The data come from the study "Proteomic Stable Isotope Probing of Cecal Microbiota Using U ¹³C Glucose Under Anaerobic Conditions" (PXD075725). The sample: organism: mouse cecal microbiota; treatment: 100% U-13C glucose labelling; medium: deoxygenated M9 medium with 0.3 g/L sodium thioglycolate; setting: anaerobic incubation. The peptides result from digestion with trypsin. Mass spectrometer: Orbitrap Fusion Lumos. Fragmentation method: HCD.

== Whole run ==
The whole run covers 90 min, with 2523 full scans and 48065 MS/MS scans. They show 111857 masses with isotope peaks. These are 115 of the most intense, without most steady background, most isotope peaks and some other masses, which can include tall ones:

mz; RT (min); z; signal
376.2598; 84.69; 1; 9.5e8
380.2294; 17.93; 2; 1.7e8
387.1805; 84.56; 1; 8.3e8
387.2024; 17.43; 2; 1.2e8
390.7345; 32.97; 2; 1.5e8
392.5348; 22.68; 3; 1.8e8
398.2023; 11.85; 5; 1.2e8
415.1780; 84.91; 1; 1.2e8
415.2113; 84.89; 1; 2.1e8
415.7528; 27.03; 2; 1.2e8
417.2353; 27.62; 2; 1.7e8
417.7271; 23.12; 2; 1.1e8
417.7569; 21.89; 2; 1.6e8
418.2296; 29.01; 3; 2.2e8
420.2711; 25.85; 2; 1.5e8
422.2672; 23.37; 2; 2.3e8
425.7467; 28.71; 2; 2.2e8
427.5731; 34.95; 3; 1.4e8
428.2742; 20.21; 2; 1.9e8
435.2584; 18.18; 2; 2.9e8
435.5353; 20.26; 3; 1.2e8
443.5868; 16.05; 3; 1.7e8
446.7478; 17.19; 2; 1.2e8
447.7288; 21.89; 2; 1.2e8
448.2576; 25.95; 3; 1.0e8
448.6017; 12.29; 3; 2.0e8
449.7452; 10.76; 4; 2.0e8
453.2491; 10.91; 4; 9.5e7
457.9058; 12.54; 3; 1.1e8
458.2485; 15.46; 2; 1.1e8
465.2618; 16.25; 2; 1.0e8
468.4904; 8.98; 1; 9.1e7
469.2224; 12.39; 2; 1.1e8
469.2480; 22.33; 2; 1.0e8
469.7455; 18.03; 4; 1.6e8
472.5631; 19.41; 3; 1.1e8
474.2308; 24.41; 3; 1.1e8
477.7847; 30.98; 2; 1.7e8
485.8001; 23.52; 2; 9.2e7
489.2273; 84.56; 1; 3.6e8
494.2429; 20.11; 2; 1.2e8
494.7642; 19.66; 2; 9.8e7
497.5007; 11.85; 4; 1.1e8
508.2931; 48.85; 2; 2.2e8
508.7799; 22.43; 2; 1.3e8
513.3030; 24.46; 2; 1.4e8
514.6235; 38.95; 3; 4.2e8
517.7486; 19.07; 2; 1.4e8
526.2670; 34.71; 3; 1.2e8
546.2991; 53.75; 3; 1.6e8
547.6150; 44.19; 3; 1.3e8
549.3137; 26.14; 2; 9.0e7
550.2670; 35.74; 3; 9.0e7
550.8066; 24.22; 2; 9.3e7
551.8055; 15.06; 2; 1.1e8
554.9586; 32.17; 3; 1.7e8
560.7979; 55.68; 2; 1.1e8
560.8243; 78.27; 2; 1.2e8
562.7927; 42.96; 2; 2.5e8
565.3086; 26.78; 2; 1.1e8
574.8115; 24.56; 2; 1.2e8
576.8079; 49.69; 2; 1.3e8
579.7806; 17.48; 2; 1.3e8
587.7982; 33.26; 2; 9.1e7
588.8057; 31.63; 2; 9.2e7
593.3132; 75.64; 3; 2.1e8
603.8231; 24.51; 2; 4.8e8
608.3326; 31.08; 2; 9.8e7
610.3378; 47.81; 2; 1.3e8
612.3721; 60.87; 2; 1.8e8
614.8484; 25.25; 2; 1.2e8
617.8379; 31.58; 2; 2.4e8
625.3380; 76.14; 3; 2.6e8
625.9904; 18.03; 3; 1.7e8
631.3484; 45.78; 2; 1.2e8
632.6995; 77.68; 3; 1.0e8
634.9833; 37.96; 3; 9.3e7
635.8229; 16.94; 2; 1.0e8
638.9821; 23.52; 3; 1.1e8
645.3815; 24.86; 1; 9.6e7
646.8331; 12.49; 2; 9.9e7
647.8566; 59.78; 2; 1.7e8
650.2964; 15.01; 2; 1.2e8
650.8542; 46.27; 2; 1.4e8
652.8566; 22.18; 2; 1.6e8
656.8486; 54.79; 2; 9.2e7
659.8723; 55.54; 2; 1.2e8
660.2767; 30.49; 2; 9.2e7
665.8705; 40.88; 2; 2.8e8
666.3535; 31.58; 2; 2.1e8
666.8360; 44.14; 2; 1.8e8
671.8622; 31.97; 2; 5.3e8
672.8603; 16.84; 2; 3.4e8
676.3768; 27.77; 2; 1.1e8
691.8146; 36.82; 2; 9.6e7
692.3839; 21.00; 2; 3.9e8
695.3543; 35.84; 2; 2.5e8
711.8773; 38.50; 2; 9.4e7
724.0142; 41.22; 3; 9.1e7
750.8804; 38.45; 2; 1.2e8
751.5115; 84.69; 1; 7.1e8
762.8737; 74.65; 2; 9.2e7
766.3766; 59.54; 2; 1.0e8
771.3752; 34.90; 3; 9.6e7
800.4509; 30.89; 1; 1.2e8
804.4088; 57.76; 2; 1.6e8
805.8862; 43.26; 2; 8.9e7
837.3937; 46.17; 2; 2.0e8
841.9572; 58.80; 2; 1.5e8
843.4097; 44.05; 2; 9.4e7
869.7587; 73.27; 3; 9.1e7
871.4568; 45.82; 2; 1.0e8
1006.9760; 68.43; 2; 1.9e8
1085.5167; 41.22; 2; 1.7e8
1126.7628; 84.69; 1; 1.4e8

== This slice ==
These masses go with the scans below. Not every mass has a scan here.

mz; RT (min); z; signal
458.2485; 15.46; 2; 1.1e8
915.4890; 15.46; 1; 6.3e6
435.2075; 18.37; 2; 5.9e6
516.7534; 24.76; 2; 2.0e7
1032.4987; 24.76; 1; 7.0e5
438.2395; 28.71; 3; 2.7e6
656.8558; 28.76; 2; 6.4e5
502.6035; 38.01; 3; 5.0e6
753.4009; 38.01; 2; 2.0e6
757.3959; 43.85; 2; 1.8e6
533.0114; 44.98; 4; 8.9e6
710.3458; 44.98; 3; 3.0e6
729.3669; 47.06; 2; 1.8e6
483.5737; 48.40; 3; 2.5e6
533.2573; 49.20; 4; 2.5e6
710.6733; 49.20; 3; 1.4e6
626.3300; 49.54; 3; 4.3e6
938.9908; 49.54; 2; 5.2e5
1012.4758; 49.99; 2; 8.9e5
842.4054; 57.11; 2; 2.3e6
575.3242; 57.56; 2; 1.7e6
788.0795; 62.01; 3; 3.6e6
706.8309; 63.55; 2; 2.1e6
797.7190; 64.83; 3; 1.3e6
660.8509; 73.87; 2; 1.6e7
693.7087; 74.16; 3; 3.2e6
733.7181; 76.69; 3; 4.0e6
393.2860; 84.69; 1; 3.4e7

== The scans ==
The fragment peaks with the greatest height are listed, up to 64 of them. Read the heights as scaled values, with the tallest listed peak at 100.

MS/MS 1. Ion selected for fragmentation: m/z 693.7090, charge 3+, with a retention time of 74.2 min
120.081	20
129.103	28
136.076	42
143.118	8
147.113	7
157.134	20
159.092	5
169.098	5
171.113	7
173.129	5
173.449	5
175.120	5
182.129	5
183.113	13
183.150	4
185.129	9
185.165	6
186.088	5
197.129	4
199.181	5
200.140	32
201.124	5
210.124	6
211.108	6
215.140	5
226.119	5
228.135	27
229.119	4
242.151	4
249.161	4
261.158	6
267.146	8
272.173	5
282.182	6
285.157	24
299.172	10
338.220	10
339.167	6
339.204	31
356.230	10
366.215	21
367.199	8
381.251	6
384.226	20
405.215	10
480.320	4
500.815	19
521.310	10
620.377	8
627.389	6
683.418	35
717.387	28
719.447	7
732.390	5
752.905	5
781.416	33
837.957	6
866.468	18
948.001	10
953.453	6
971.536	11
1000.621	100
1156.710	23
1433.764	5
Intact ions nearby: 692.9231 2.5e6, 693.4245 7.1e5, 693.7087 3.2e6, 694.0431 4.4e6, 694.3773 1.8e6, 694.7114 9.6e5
Rank 1: ALYGIGAPFTDLKTALDNAK
How sure: 0.90
Peak labels: 136.08 imm Y, 781.42 y15++, 200.14 y2-H2O, 339.20 internal IGAP, 129.10 y1-H2O, 717.39 y13++, 228.14 internal GIG, 157.13 a2, 120.08 imm F, 866.47 y17++, 948.00 y18++, 299.17 internal GIGA, 405.22 b4, 185.13 b2, 147.11 y1, 837.96 y16++, 226.12 internal GAP, 752.91 y14++, 732.39 y7, 201.12 y2-NH3, 1433.76 y13, 242.15 internal IGA

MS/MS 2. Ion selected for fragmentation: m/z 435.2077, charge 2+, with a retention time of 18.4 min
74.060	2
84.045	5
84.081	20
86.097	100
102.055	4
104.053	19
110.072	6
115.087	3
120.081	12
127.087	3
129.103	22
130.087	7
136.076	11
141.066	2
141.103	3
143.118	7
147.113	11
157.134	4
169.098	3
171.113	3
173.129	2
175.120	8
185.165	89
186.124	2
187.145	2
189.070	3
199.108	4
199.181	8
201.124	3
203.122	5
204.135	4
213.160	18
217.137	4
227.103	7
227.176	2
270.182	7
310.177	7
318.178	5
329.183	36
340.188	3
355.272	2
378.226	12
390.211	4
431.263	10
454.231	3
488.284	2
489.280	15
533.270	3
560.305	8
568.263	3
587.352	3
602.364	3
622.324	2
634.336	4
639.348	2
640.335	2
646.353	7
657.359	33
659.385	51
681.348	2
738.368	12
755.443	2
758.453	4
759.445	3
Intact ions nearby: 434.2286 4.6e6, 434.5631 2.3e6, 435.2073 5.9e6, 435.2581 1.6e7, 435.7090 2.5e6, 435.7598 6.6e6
Rank 1: MGLEEYK
How sure: 0.98
Peak labels: 86.10 imm L/I, 129.10 y1-H2O, 84.08 imm K-NH3, 104.05 imm M, 738.37 y6, 136.08 imm Y, 147.11 y1, 310.18 y2, 130.09 y1-NH3, 84.05 imm E-H2O, 102.06 imm E, 189.07 b2, 568.26 y4, 681.35 y5

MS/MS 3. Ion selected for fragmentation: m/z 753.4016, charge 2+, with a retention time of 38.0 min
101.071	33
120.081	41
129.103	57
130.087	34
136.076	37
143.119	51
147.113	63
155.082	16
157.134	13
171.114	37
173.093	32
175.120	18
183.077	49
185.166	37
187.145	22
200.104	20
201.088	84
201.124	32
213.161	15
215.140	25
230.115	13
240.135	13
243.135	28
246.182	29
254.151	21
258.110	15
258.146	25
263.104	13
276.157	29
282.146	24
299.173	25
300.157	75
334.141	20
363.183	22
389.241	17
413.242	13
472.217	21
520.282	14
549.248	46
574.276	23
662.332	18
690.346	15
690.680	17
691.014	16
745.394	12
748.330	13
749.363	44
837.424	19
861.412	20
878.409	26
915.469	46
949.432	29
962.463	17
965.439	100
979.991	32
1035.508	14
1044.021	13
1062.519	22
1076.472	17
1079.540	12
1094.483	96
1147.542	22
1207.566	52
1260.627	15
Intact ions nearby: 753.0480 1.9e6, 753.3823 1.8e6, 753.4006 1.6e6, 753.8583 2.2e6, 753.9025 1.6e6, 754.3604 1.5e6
Rank 1: READEFITQGLVK
How sure: 0.99
Peak labels: 147.11 y1, 129.10 y1-H2O, 120.08 imm F, 130.09 y1-NH3, 101.07 imm Q, 246.18 y2, 574.28 b10++, 1147.54 b10, 472.22 b4, 861.41 b7, 962.46 b8, 1260.63 b11, 748.33 b6
Looks chimeric with: EAVIESESLGEMGR/2 at m/z 753.86, with 175.12 y1, 201.09 b2, 300.16 b3, 363.18 y3, 413.24 b4, 549.25 y5, 662.33 y6, 749.36 y7, 878.41 y8, 965.44 y9, 1094.48 y10, 1207.57 y11

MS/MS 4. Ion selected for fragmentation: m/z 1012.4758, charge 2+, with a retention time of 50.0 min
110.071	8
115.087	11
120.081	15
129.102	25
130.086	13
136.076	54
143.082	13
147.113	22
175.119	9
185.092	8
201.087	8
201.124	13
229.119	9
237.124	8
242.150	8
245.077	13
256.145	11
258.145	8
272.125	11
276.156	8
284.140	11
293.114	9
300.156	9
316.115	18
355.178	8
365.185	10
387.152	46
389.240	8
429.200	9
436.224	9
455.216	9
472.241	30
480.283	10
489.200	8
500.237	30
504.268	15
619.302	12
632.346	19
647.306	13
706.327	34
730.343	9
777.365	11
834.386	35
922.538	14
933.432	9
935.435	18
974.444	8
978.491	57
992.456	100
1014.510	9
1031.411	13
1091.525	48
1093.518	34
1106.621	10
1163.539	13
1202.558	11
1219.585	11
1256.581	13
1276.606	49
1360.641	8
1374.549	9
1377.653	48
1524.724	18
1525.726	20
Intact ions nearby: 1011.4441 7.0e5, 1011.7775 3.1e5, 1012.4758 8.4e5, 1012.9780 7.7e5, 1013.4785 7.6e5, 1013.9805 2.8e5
Rank 1: AAEDLFTGQVGTGASDDLEK
How sure: 0.99
Peak labels: 992.46 y10, 1276.61 y13, 1091.53 y11, 1377.65 y14, 387.15 b4, 834.39 y8, 706.33 y6, 472.24 a5, 500.24 b5, 129.10 y1-H2O, 147.11 y1, 1525.73 y15 M+1, 935.44 y9, 1524.72 y15, 316.12 internal AED, 504.27 y4, 120.08 imm F, 245.08 internal ED, 130.09 y1-NH3, 647.31 b6, 201.12 internal DL-CO, 143.08 b2, 272.13 b3, 115.09 a2, 1202.56 y12-NH3, 777.37 y7, 1219.59 y12, 229.12 internal DL, 933.43 b9, 429.20 internal AEDL, 730.34 b7-H2O, 258.15 y2-H2O, 974.44 y10-H2O, 276.16 y2, 389.24 y3, 201.09 internal AE

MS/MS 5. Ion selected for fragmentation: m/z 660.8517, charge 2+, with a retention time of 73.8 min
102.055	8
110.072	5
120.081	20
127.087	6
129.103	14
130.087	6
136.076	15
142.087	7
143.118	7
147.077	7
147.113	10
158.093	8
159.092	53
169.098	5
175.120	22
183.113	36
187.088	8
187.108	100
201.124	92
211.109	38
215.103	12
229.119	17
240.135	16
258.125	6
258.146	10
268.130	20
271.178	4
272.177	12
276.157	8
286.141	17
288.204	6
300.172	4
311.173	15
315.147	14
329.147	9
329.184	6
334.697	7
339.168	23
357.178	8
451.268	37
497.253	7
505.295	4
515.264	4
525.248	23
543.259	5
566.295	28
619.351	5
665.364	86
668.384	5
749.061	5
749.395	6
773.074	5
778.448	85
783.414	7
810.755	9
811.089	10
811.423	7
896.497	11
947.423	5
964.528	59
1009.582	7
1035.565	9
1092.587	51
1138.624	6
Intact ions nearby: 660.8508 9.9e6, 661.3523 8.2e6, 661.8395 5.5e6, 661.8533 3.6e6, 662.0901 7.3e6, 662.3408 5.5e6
Rank 1: EVGAWIVDYIR
How sure: 0.99
Peak labels: 201.12 a2, 665.36 y5, 778.45 y6, 964.53 y7, 159.09 imm W, 1092.59 y9, 211.11 b2-H2O, 451.27 y3, 566.30 y4, 525.25 b5-H2O, 339.17 b4-H2O, 175.12 y1, 268.13 b3-H2O, 286.14 b3, 229.12 b2, 136.08 imm Y, 315.15 internal GAW, 272.18 internal WI-CO, 258.15 a3, 1035.57 y8, 357.18 b4, 158.09 y1-NH3, 102.06 a1, 288.20 y2, 258.13 internal AW, 329.18 a4, 543.26 b5, 300.17 internal WI, 515.26 a5, 271.18 y2-NH3
Looks chimeric with: DVNAYTRPEDFVVEIIDRHVEK/4 at m/z 661.84, with 147.11 y1, 215.10 b2, 276.16 y2, 329.15 b3, 668.38 y5, 783.41 y6, 896.50 y7, 1009.58 y8, 1138.62 y9

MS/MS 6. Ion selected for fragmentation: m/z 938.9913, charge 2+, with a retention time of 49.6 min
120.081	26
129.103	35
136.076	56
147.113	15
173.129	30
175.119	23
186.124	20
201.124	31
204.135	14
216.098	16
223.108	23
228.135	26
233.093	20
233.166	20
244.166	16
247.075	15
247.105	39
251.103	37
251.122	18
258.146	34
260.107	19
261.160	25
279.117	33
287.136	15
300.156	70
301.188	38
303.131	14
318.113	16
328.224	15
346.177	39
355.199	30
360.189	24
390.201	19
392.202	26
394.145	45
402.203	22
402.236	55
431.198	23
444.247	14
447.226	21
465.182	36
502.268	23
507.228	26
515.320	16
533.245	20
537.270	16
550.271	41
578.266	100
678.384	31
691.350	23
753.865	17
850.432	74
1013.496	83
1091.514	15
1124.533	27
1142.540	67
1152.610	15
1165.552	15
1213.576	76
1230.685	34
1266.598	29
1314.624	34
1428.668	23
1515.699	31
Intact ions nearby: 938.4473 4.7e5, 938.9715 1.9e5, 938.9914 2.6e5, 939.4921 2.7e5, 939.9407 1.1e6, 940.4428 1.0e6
Rank 1: GKTDTGSPEAQIALFSVR
How sure: 0.60
Peak labels: 1230.69 y11, 120.08 imm F, 175.12 y1, 402.20 b4, 186.12 b2
Looks chimeric with: YSISNTAEYGDYITGPK/2 at m/z 939.94, with 147.11 y1, 244.17 y2, 251.10 b2, 301.19 y3, 402.24 y4, 515.32 y5, 678.38 y6, 850.43 y8, 1013.50 y9, 1142.54 y10, 1213.58 y11, 1314.62 y12, 1428.67 y13, 1515.70 y14

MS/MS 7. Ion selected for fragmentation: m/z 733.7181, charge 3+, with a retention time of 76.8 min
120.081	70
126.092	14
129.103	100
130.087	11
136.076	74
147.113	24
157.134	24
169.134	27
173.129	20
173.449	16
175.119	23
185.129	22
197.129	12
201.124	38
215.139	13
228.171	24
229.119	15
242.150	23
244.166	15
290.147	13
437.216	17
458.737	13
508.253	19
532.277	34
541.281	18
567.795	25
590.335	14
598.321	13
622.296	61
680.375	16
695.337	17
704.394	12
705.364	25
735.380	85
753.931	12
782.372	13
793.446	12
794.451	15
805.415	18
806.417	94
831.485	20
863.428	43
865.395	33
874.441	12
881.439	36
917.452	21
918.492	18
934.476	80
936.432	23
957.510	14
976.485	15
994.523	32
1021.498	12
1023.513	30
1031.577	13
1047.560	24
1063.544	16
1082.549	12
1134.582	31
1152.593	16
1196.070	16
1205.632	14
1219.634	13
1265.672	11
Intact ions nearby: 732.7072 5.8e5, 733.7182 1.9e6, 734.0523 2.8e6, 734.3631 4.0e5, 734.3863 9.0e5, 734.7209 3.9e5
Rank 1: SVEHEISVISALQAINAFDR
How sure: 0.99
Peak labels: 806.42 y7, 735.38 y6, 934.48 y8, 120.08 imm F, 622.30 y5, 863.43 b8-H2O, 201.12 internal IS, 881.44 b8, 532.28 b10-H2O++, 994.52 b9, 1134.58 b11-H2O, 567.80 b11-H2O++, 157.13 internal AL-CO, 1047.56 y9, 242.15 internal LQ, 175.12 y1, 185.13 internal AL, 917.45 y8-NH3, 173.13 internal IS-CO, 508.25 y4, 541.28 b10++, 695.34 b6, 437.22 y3, 1152.59 b11, 1063.54 b10-H2O, 229.12 internal VE, 1205.63 y11, 458.74 y8-H2O++, 782.37 b7, 290.15 y2, 1265.67 b12

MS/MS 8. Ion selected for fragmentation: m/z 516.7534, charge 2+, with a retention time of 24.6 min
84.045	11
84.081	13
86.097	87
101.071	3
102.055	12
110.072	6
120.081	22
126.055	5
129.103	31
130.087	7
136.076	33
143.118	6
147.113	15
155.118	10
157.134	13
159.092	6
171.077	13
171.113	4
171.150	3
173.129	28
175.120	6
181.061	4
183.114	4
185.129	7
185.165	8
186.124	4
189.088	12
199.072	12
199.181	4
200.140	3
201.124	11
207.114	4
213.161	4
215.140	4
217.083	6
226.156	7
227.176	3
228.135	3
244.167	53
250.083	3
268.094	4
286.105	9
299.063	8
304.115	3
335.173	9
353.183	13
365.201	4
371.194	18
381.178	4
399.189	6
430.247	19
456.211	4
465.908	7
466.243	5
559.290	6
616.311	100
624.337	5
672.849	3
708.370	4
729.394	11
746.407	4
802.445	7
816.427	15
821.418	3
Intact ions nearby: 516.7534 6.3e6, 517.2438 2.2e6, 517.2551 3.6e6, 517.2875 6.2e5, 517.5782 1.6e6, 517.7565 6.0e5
Rank 1: ESSIGEWPK
How sure: 0.99
Peak labels: 616.31 y5, 86.10 imm L/I, 244.17 y2, 129.10 y1-H2O, 173.13 internal SI-CO, 430.25 y3, 816.43 y7, 147.11 y1, 84.08 imm K-NH3, 189.09 a2, 102.06 a1, 199.07 b2-H2O, 84.05 imm E-H2O, 201.12 internal SI, 729.39 y6, 286.11 b3-H2O, 130.09 y1-NH3, 226.16 y2-H2O, 217.08 b2, 159.09 imm W, 399.19 b4-H2O, 559.29 y4, 143.12 internal IG-CO, 456.21 b5-H2O, 183.11 internal SI-H2O, 171.11 internal IG, 365.20 y6++, 304.12 b3

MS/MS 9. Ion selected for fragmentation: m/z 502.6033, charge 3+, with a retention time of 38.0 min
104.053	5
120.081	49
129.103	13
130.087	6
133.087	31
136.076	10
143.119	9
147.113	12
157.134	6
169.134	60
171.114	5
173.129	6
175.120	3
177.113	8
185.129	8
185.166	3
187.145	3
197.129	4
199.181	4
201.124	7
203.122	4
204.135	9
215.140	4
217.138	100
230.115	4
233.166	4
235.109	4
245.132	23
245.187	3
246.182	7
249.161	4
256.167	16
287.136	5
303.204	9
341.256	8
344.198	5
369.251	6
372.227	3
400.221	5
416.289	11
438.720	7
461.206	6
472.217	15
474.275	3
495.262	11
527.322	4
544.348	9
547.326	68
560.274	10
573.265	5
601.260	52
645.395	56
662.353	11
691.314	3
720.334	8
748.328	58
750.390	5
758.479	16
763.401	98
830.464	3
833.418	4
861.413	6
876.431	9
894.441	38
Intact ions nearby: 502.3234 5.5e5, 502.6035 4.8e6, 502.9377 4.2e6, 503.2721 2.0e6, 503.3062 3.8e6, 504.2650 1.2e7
Same neutral mass as scan 3, in a different charge state and at about the same time. Shared peaks include scan 3's b4, b6, b7, y1 and y2.
Rank 1: READEFITQGLVK
How sure: 0.99
Peak labels: 748.33 b6, 645.40 y6, 601.26 b5, 120.08 imm F, 758.48 y7, 472.22 b4, 129.10 y1-H2O, 147.11 y1, 416.29 y4, 544.35 y5, 341.26 y3-H2O, 720.33 a6, 246.18 y2, 861.41 b7, 130.09 y1-NH3, 400.22 internal ITQG, 287.14 internal TQG, 573.27 a5, 527.32 y5-NH3, 833.42 a7

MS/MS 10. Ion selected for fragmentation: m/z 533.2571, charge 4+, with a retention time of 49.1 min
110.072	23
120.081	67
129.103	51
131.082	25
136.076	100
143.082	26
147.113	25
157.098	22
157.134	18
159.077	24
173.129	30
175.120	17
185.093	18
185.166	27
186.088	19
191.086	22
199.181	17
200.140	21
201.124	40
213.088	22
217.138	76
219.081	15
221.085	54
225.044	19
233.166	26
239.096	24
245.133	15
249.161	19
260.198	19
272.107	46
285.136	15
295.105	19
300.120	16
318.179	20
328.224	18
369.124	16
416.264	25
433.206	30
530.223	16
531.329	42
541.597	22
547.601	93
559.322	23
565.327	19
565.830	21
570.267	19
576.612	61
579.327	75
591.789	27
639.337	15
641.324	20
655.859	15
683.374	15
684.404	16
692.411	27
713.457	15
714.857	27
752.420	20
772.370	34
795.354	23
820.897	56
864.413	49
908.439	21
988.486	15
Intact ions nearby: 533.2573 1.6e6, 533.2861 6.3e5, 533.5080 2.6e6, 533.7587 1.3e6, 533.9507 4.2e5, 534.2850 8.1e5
Rank 1: ASMISPDFVGHTFAVHN(deam)GNK
How sure: 0.95
Peak labels: 547.60 y15+++, 120.08 imm F, 576.61 y16+++, 820.90 y15++, 129.10 y1-H2O, 864.41 y16++, 272.11 b3-H2O, 772.37 y14++, 433.21 y4, 714.86 y13++, 591.79 y11++, 131.08 y2++, 147.11 y1, 159.08 b2, 110.07 imm H, 641.32 y12++, 318.18 y3, 570.27 y5, 300.12 internal SPD, 988.49 y9

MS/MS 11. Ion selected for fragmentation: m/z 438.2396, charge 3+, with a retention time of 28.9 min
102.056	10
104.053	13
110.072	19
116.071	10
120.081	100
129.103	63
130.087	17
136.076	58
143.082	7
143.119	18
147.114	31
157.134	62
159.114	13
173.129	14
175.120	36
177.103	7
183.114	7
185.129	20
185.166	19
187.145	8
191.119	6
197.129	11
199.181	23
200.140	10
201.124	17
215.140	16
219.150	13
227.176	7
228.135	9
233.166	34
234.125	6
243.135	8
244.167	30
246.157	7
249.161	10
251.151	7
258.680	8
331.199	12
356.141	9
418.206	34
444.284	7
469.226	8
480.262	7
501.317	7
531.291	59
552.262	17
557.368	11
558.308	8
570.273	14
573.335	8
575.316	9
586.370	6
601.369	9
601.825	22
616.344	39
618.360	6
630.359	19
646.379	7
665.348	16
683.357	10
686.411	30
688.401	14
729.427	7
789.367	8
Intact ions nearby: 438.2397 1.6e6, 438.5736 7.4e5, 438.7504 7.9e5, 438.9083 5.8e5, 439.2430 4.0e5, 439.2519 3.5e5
Rank 1: MSHITIVLNER
How sure: 0.98
Peak labels: 531.29 y4, 175.12 y1, 418.21 y3, 110.07 imm H, 630.36 y5, 552.26 b5-H2O, 665.35 b6-H2O, 570.27 b5, 104.05 imm M, 683.36 b6, 102.06 imm E, 356.14 b3, 469.23 b4

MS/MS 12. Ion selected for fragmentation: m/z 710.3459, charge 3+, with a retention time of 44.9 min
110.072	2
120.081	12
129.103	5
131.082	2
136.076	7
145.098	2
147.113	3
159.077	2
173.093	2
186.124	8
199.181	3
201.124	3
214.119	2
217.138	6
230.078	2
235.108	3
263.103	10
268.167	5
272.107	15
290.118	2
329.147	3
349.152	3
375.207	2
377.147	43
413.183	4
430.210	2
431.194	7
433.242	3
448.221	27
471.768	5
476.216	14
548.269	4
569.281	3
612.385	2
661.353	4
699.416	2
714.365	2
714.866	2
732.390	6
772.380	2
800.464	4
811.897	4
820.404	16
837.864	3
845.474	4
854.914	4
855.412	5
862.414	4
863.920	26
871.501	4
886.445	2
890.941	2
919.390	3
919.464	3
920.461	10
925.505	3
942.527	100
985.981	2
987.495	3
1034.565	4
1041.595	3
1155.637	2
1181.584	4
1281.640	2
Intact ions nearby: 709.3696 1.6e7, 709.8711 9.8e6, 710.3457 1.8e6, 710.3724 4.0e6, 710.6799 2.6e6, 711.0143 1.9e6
Against scan 10, the neutral mass is about 0.98 Da lighter. The peaks in common include that scan's b2, y1 and y2++. Shifted by that mass, divided by the ion's charge: that scan's y5 to 569.28, y9 to 987.50, y13++ to 714.37, y15++ to 820.40, y16++ to 863.92.
Rank 1: ASMISPDFVGHTFAVHNGNK
How sure: 0.99
Peak labels: 863.92 y16++, 820.40 y15++, 272.11 b3-H2O, 120.08 imm F, 920.46 y17++, 855.41 y16-NH3++, 129.10 y1-H2O, 1181.58 y11, 854.91 y16-H2O++, 811.90 y15-NH3++, 569.28 y5, 987.50 y9, 147.11 y1, 290.12 b3, 714.87 y13++ M+1, 985.98 y18++, 131.08 y2++, 110.07 imm H, 714.37 y13++, 159.08 b2

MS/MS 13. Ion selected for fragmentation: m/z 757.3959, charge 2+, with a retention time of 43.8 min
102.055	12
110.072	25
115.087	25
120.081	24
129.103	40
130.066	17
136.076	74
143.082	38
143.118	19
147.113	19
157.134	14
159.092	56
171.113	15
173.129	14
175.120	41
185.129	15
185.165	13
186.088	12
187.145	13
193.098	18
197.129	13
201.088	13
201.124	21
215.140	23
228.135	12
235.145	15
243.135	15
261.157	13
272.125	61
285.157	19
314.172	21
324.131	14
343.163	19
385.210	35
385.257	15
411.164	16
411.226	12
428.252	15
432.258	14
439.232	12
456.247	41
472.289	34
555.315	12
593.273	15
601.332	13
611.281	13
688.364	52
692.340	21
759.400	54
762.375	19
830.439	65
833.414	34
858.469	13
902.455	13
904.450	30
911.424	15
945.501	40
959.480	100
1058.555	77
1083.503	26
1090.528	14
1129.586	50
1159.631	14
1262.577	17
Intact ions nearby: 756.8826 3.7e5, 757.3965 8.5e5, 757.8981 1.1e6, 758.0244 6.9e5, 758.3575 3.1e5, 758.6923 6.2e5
Rank 1: AAELAVEAASESPLR
How sure: 0.99
Peak labels: 959.48 y9, 1058.56 y10, 830.44 y8, 272.13 b3, 759.40 y7, 688.36 y6, 1129.59 y11, 456.25 b5, 175.12 y1, 143.08 b2, 385.21 b4, 472.29 y4, 115.09 a2, 215.14 internal EL-CO, 314.17 internal AEL, 143.12 internal AV-CO, 428.25 a5, 185.13 internal LA, 385.26 y3, 243.14 internal EL, 171.11 internal AV, 157.13 internal LA-CO, 601.33 y5, 201.09 internal AE, 555.32 b6, 102.06 imm E

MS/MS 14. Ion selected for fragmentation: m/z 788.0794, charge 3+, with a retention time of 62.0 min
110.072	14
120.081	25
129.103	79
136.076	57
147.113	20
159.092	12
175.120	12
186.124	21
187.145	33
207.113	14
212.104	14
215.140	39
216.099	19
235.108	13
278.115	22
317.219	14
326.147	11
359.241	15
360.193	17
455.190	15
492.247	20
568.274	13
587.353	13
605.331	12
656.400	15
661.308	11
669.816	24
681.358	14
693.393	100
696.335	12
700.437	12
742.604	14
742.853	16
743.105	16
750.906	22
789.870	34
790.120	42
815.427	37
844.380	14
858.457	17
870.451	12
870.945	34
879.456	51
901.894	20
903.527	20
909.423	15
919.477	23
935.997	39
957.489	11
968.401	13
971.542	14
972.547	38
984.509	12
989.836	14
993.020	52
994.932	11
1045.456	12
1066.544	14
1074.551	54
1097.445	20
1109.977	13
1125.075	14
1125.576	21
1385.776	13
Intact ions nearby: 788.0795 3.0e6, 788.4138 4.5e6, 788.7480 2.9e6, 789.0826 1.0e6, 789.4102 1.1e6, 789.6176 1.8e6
Rank 1: LTYNLQEDPSTKGNTLLDALR
How sure: 0.99
Peak labels: 693.39 y13++, 136.08 imm Y, 1074.55 y19++, 993.02 y18++, 879.46 y16++, 215.14 b2, 936.00 y17++, 972.55 y9, 815.43 y15++, 870.95 y16-NH3++, 187.15 a2, 750.91 y14++, 278.12 internal YN, 1125.58 y20++ M+1, 186.12 internal KG, 492.25 b4, 216.10 internal NT, 360.19 b3-H2O, 359.24 y3, 1125.08 y20++, 587.35 y5, 1385.78 y13, 984.51 y18-NH3++, 605.33 b5, 175.12 y1, 870.45 y16-H2O++, 700.44 y6

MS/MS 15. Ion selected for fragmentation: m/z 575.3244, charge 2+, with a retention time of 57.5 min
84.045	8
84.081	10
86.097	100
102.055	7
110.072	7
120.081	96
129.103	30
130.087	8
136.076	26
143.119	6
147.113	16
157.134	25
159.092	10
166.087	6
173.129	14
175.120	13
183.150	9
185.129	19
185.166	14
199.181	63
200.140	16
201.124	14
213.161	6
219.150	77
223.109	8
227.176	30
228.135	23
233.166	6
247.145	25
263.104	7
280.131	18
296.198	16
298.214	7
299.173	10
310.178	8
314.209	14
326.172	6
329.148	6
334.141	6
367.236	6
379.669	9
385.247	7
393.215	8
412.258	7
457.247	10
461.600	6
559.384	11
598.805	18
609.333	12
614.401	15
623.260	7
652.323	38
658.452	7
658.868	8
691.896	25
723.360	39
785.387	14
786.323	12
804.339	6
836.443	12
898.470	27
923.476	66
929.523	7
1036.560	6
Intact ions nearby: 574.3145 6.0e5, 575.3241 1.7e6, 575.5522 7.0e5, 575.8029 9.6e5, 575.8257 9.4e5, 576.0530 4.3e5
Rank 1: ILSLAGAYWR
How sure: 0.99
Peak labels: 86.10 imm L/I, 923.48 y8, 199.18 a2, 723.36 y6, 652.32 y5, 227.18 b2, 136.08 imm Y, 296.20 b3-H2O, 314.21 b3, 175.12 y1, 836.44 y7, 159.09 imm W, 385.25 internal LSLA, 1036.56 y9

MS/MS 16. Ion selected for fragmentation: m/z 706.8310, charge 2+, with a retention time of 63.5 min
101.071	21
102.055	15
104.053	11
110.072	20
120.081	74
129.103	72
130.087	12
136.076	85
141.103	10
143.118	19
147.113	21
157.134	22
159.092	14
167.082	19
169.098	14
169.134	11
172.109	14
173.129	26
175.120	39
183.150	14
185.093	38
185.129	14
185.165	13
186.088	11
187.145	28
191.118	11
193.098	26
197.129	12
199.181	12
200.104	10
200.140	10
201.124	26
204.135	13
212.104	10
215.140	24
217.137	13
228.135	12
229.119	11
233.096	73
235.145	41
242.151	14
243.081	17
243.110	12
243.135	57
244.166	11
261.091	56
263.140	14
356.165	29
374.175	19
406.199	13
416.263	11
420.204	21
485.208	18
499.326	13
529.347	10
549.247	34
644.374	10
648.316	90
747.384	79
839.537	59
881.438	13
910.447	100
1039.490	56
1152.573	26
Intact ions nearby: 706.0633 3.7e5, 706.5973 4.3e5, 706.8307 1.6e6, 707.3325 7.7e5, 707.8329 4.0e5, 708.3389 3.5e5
Rank 1: EMLEYVVENMR
How sure: 0.99
Peak labels: 910.45 y7, 648.32 y5, 136.08 imm Y, 747.38 y6, 233.10 a2, 243.14 internal LE, 261.09 b2, 1039.49 y8, 235.15 internal YV-CO, 175.12 y1, 549.25 y4, 356.17 b3-H2O, 1152.57 y9, 201.12 internal VE-CO, 215.14 internal LE-CO, 420.20 y3, 374.18 b3, 485.21 b4-H2O, 243.08 b2-H2O, 102.06 a1, 263.14 internal YV, 406.20 internal LEY, 104.05 imm M, 229.12 internal VE

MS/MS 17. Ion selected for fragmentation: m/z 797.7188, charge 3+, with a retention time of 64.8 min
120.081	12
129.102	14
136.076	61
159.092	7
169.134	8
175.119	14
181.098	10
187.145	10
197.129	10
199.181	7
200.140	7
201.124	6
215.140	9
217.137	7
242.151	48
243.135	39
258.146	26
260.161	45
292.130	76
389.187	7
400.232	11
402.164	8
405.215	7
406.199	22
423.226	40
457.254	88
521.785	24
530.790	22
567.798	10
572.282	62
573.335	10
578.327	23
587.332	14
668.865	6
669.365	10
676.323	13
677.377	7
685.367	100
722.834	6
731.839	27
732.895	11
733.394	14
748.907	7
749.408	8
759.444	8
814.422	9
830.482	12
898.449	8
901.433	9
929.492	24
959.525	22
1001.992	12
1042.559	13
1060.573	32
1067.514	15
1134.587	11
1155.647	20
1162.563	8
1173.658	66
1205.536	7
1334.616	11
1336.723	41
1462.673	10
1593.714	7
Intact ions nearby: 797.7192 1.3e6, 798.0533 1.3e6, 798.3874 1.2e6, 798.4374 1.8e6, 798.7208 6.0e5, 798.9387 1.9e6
Rank 1: SGIMTTVHAYTGDQMLLDGPQR
How sure: 0.75
Peak labels: 685.37 y6, 457.25 y4, 572.28 y5, 136.08 imm Y, 731.84 b14++, 258.15 b3, 929.49 y8, 1067.51 y19++, 175.12 y1, 1001.99 y18++, 400.23 y3, 1334.62 b13, 1462.67 b14, 901.43 b17-H2O++, 402.16 internal TGDQ, 898.45 b9, 1162.56 b11, 1593.71 b15, 389.19 b4, 722.83 b14-H2O++

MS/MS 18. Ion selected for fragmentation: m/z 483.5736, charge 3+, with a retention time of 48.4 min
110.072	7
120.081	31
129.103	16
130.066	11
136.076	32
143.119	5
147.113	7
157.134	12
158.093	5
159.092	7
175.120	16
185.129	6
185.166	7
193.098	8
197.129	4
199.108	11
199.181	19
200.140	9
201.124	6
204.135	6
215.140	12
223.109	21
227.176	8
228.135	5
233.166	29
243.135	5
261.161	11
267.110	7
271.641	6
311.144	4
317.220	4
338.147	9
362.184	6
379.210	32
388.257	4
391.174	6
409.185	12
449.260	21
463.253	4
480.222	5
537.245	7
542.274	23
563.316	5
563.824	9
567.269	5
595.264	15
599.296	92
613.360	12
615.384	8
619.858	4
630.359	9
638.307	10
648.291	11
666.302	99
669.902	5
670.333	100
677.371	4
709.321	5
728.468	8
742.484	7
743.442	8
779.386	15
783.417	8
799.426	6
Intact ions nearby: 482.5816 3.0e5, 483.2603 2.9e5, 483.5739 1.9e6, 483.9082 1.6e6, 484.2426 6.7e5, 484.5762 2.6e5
Rank 1: EHAAWAIAGYGFR
How sure: 0.99
Peak labels: 670.33 y6, 666.30 b6, 599.30 y5, 136.08 imm Y, 379.21 y3, 120.08 imm F, 542.27 y4, 175.12 y1, 779.39 b7, 595.26 b5, 409.19 b4, 157.13 internal AI-CO, 648.29 b6-H2O, 638.31 a6, 338.15 b3, 783.42 y7, 267.11 b2, 110.07 imm H, 159.09 imm W, 185.13 internal AI, 391.17 b4-H2O, 271.64 y4++, 362.18 y3-NH3, 567.27 a5, 158.09 y1-NH3

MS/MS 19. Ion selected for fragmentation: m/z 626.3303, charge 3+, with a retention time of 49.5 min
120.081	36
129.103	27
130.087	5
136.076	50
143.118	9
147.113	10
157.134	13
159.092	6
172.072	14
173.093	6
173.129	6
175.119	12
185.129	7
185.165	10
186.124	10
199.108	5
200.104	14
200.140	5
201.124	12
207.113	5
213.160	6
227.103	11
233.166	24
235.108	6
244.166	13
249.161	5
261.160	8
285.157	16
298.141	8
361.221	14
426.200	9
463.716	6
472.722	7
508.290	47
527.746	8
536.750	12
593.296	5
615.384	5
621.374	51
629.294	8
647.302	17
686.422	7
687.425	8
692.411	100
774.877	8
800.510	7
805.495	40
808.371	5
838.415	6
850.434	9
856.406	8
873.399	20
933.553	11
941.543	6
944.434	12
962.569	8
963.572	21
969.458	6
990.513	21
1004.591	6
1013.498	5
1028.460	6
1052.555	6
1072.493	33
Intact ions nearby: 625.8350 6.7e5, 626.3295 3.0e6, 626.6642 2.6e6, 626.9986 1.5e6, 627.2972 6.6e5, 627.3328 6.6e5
Rank 1: GKTDTGSPEAQIALFSVR
How sure: 0.99
Peak labels: 692.41 y6, 621.37 y5, 508.29 y4, 805.50 y7, 120.08 imm F, 1072.49 b11, 233.17 internal LF-CO, 873.40 b9, 647.30 b7, 361.22 y3, 200.10 internal AQ, 157.13 internal IA-CO, 536.75 b11++, 944.43 b10, 175.12 y1, 933.55 y8, 227.10 internal PE, 186.12 b2, 426.20 internal PEAQ, 629.29 b7-H2O, 527.75 b11-H2O++, 261.16 internal LF, 298.14 internal PEA, 185.13 internal IA, 472.72 b10++, 235.11 internal FS, 463.72 b10-H2O++, 1004.59 y9, 593.30 b12++, 207.11 internal FS-CO, 199.11 internal PE-CO

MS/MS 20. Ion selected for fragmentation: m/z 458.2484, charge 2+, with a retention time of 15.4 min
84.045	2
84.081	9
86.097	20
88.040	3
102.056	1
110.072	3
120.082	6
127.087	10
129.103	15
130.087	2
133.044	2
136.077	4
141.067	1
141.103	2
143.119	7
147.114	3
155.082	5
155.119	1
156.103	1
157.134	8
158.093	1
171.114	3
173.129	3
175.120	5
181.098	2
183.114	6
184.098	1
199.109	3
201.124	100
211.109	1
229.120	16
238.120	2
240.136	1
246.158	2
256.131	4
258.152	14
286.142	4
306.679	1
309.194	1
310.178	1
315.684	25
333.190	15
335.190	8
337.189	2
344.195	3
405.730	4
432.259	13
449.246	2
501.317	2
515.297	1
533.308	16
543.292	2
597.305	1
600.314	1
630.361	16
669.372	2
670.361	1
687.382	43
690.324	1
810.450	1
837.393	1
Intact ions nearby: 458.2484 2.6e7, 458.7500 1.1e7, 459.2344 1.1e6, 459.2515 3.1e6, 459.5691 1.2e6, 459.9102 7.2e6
Rank 1: DLGPTVSAR
How sure: 0.99
Peak labels: 201.12 a2, 687.38 y7, 315.68 y6++, 86.10 imm L/I, 630.36 y6, 229.12 b2, 533.31 y5, 333.19 y3, 258.15 y5-H2O++, 432.26 y4, 127.09 internal GP-CO, 335.19 y7-H2O++, 143.12 internal LG-CO, 175.12 y1, 155.08 internal GP, 286.14 b3, 256.13 internal GPT, 344.20 y7++, 171.11 internal LG, 199.11 internal PT, 88.04 a1, 669.37 y7-H2O, 246.16 y2, 181.10 internal PT-H2O, 238.12 internal GPT-H2O, 449.25 p-H2O++, 670.36 y7-NH3, 211.11 b2-H2O, 306.68 y6-H2O++, 158.09 y1-NH3, 515.30 y5-H2O

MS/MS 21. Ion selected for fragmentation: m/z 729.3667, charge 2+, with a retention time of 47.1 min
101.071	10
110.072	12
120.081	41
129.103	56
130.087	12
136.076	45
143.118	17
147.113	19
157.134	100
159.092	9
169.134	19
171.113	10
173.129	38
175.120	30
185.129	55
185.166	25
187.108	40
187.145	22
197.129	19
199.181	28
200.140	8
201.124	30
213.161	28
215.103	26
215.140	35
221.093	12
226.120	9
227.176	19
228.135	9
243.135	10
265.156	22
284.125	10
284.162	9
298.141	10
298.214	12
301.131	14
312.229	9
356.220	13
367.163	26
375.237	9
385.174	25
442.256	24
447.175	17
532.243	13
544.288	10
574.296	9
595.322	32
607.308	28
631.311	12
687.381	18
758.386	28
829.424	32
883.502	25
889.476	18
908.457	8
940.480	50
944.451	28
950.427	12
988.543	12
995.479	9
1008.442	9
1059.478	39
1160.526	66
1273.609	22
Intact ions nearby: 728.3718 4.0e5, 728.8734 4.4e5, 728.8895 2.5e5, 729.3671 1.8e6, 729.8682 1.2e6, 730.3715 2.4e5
Rank 1: AIITDDAYGYSLR
How sure: 0.99
Peak labels: 157.13 a2, 1160.53 y10, 185.13 b2, 136.08 imm Y, 1059.48 y9, 595.32 y5, 829.42 y7, 175.12 y1, 944.45 y8, 758.39 y6, 1273.61 y11, 298.21 b3, 375.24 y3

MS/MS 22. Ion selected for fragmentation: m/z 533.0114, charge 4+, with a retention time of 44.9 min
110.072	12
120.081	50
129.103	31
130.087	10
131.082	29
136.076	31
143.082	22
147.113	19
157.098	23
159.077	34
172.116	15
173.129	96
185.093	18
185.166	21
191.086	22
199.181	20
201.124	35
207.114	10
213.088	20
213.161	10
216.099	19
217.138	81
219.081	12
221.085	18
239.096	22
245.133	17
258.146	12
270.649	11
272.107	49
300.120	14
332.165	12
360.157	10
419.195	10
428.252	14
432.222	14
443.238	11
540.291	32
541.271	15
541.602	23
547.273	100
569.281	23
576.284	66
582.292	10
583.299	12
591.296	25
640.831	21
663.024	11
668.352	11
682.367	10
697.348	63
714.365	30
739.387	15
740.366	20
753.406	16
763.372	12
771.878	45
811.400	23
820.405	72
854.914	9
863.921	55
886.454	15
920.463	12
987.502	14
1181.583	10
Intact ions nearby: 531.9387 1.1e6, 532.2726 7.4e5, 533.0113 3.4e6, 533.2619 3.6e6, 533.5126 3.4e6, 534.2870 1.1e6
Same neutral mass as scan 12, in a different charge state and at about the same time. The peaks in common include that scan's y2++, y5, y9, y11, y13++, y15++, y16++ and y17++.
Rank 1: ASMISPDFVGHTFAVHNGNK
How sure: 0.99
Peak labels: 547.27 y15+++, 173.13 internal IS-CO, 217.14 internal MI-CO, 820.41 y15++, 576.28 y16+++, 863.92 y16++, 120.08 imm F, 272.11 b3-H2O, 771.88 y14++, 201.12 internal IS, 159.08 b2, 129.10 y1-H2O, 714.37 y13++, 131.08 y2++, 591.30 y11++, 157.10 internal VG, 811.40 y15-H2O++, 569.28 y5, 191.09 internal SM-CO, 640.83 y12++, 213.09 internal PD, 147.11 y1, 185.09 internal SP, 245.13 internal MI, 886.45 y8, 739.39 y7, 987.50 y9, 300.12 internal SPD, 432.22 y4, 332.17 internal SMI, 219.08 internal SM, 763.37 y14-NH3++, 110.07 imm H, 920.46 y17++, 668.35 y6, 582.29 y11-H2O++, 1181.58 y11, 360.16 internal PDF, 130.09 y1-NH3, 419.20 internal SMIS, 854.91 y16-H2O++

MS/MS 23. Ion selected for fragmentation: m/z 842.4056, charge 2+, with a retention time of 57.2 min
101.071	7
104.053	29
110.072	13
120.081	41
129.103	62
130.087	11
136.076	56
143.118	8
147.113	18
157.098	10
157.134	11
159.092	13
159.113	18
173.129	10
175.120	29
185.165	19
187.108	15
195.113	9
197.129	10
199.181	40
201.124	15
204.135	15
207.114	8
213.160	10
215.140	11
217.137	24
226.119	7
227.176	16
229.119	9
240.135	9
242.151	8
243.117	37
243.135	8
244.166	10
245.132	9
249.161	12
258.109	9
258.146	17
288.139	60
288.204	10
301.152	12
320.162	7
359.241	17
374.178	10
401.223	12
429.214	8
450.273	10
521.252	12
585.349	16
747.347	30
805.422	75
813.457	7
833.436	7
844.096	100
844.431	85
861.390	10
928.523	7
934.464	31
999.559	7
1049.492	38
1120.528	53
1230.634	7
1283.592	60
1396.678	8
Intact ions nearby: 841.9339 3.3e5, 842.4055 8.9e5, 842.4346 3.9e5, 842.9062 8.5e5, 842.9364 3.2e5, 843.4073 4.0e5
Rank 1: GVMIYADEPAYDALR
How sure: 0.99
Peak labels: 805.42 y7, 129.10 a2, 1283.59 y11, 288.14 b3, 136.08 imm Y, 1120.53 y10, 1049.49 y9, 934.46 y8, 175.12 y1, 104.05 imm M, 217.14 internal MI-CO, 359.24 y3, 401.22 b4, 861.39 b8-H2O, 157.10 b2, 288.20 y2, 245.13 internal MI, 1396.68 y12

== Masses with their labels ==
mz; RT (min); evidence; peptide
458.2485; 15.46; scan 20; DLGPTVSAR
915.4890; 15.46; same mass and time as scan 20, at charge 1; DLGPTVSAR
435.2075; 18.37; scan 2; MGLEEYK
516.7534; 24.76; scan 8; ESSIGEWPK
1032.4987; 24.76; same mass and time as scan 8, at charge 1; ESSIGEWPK
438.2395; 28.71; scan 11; MSHITIVLNER
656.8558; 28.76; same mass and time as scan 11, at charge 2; MSHITIVLNER
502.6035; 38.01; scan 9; READEFITQGLVK
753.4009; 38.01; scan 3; READEFITQGLVK
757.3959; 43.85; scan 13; AAELAVEAASESPLR
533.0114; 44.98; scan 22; ASMISPDFVGHTFAVHNGNK
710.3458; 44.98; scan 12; ASMISPDFVGHTFAVHNGNK
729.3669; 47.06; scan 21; AIITDDAYGYSLR
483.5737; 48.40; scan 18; EHAAWAIAGYGFR
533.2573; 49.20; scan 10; ASMISPDFVGHTFAVHN(deam)GNK
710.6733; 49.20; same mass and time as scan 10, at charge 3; ASMISPDFVGHTFAVHN(deam)GNK
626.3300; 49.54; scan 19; GKTDTGSPEAQIALFSVR
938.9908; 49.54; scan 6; GKTDTGSPEAQIALFSVR (uncertain)
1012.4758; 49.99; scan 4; AAEDLFTGQVGTGASDDLEK
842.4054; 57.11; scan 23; GVMIYADEPAYDALR
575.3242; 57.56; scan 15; ILSLAGAYWR
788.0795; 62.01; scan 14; LTYNLQEDPSTKGNTLLDALR
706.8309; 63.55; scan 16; EMLEYVVENMR
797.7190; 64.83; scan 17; SGIMTTVHAYTGDQMLLDGPQR (uncertain)
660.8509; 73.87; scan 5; EVGAWIVDYIR
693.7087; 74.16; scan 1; ALYGIGAPFTDLKTALDNAK
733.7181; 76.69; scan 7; SVEHEISVISALQAINAFDR
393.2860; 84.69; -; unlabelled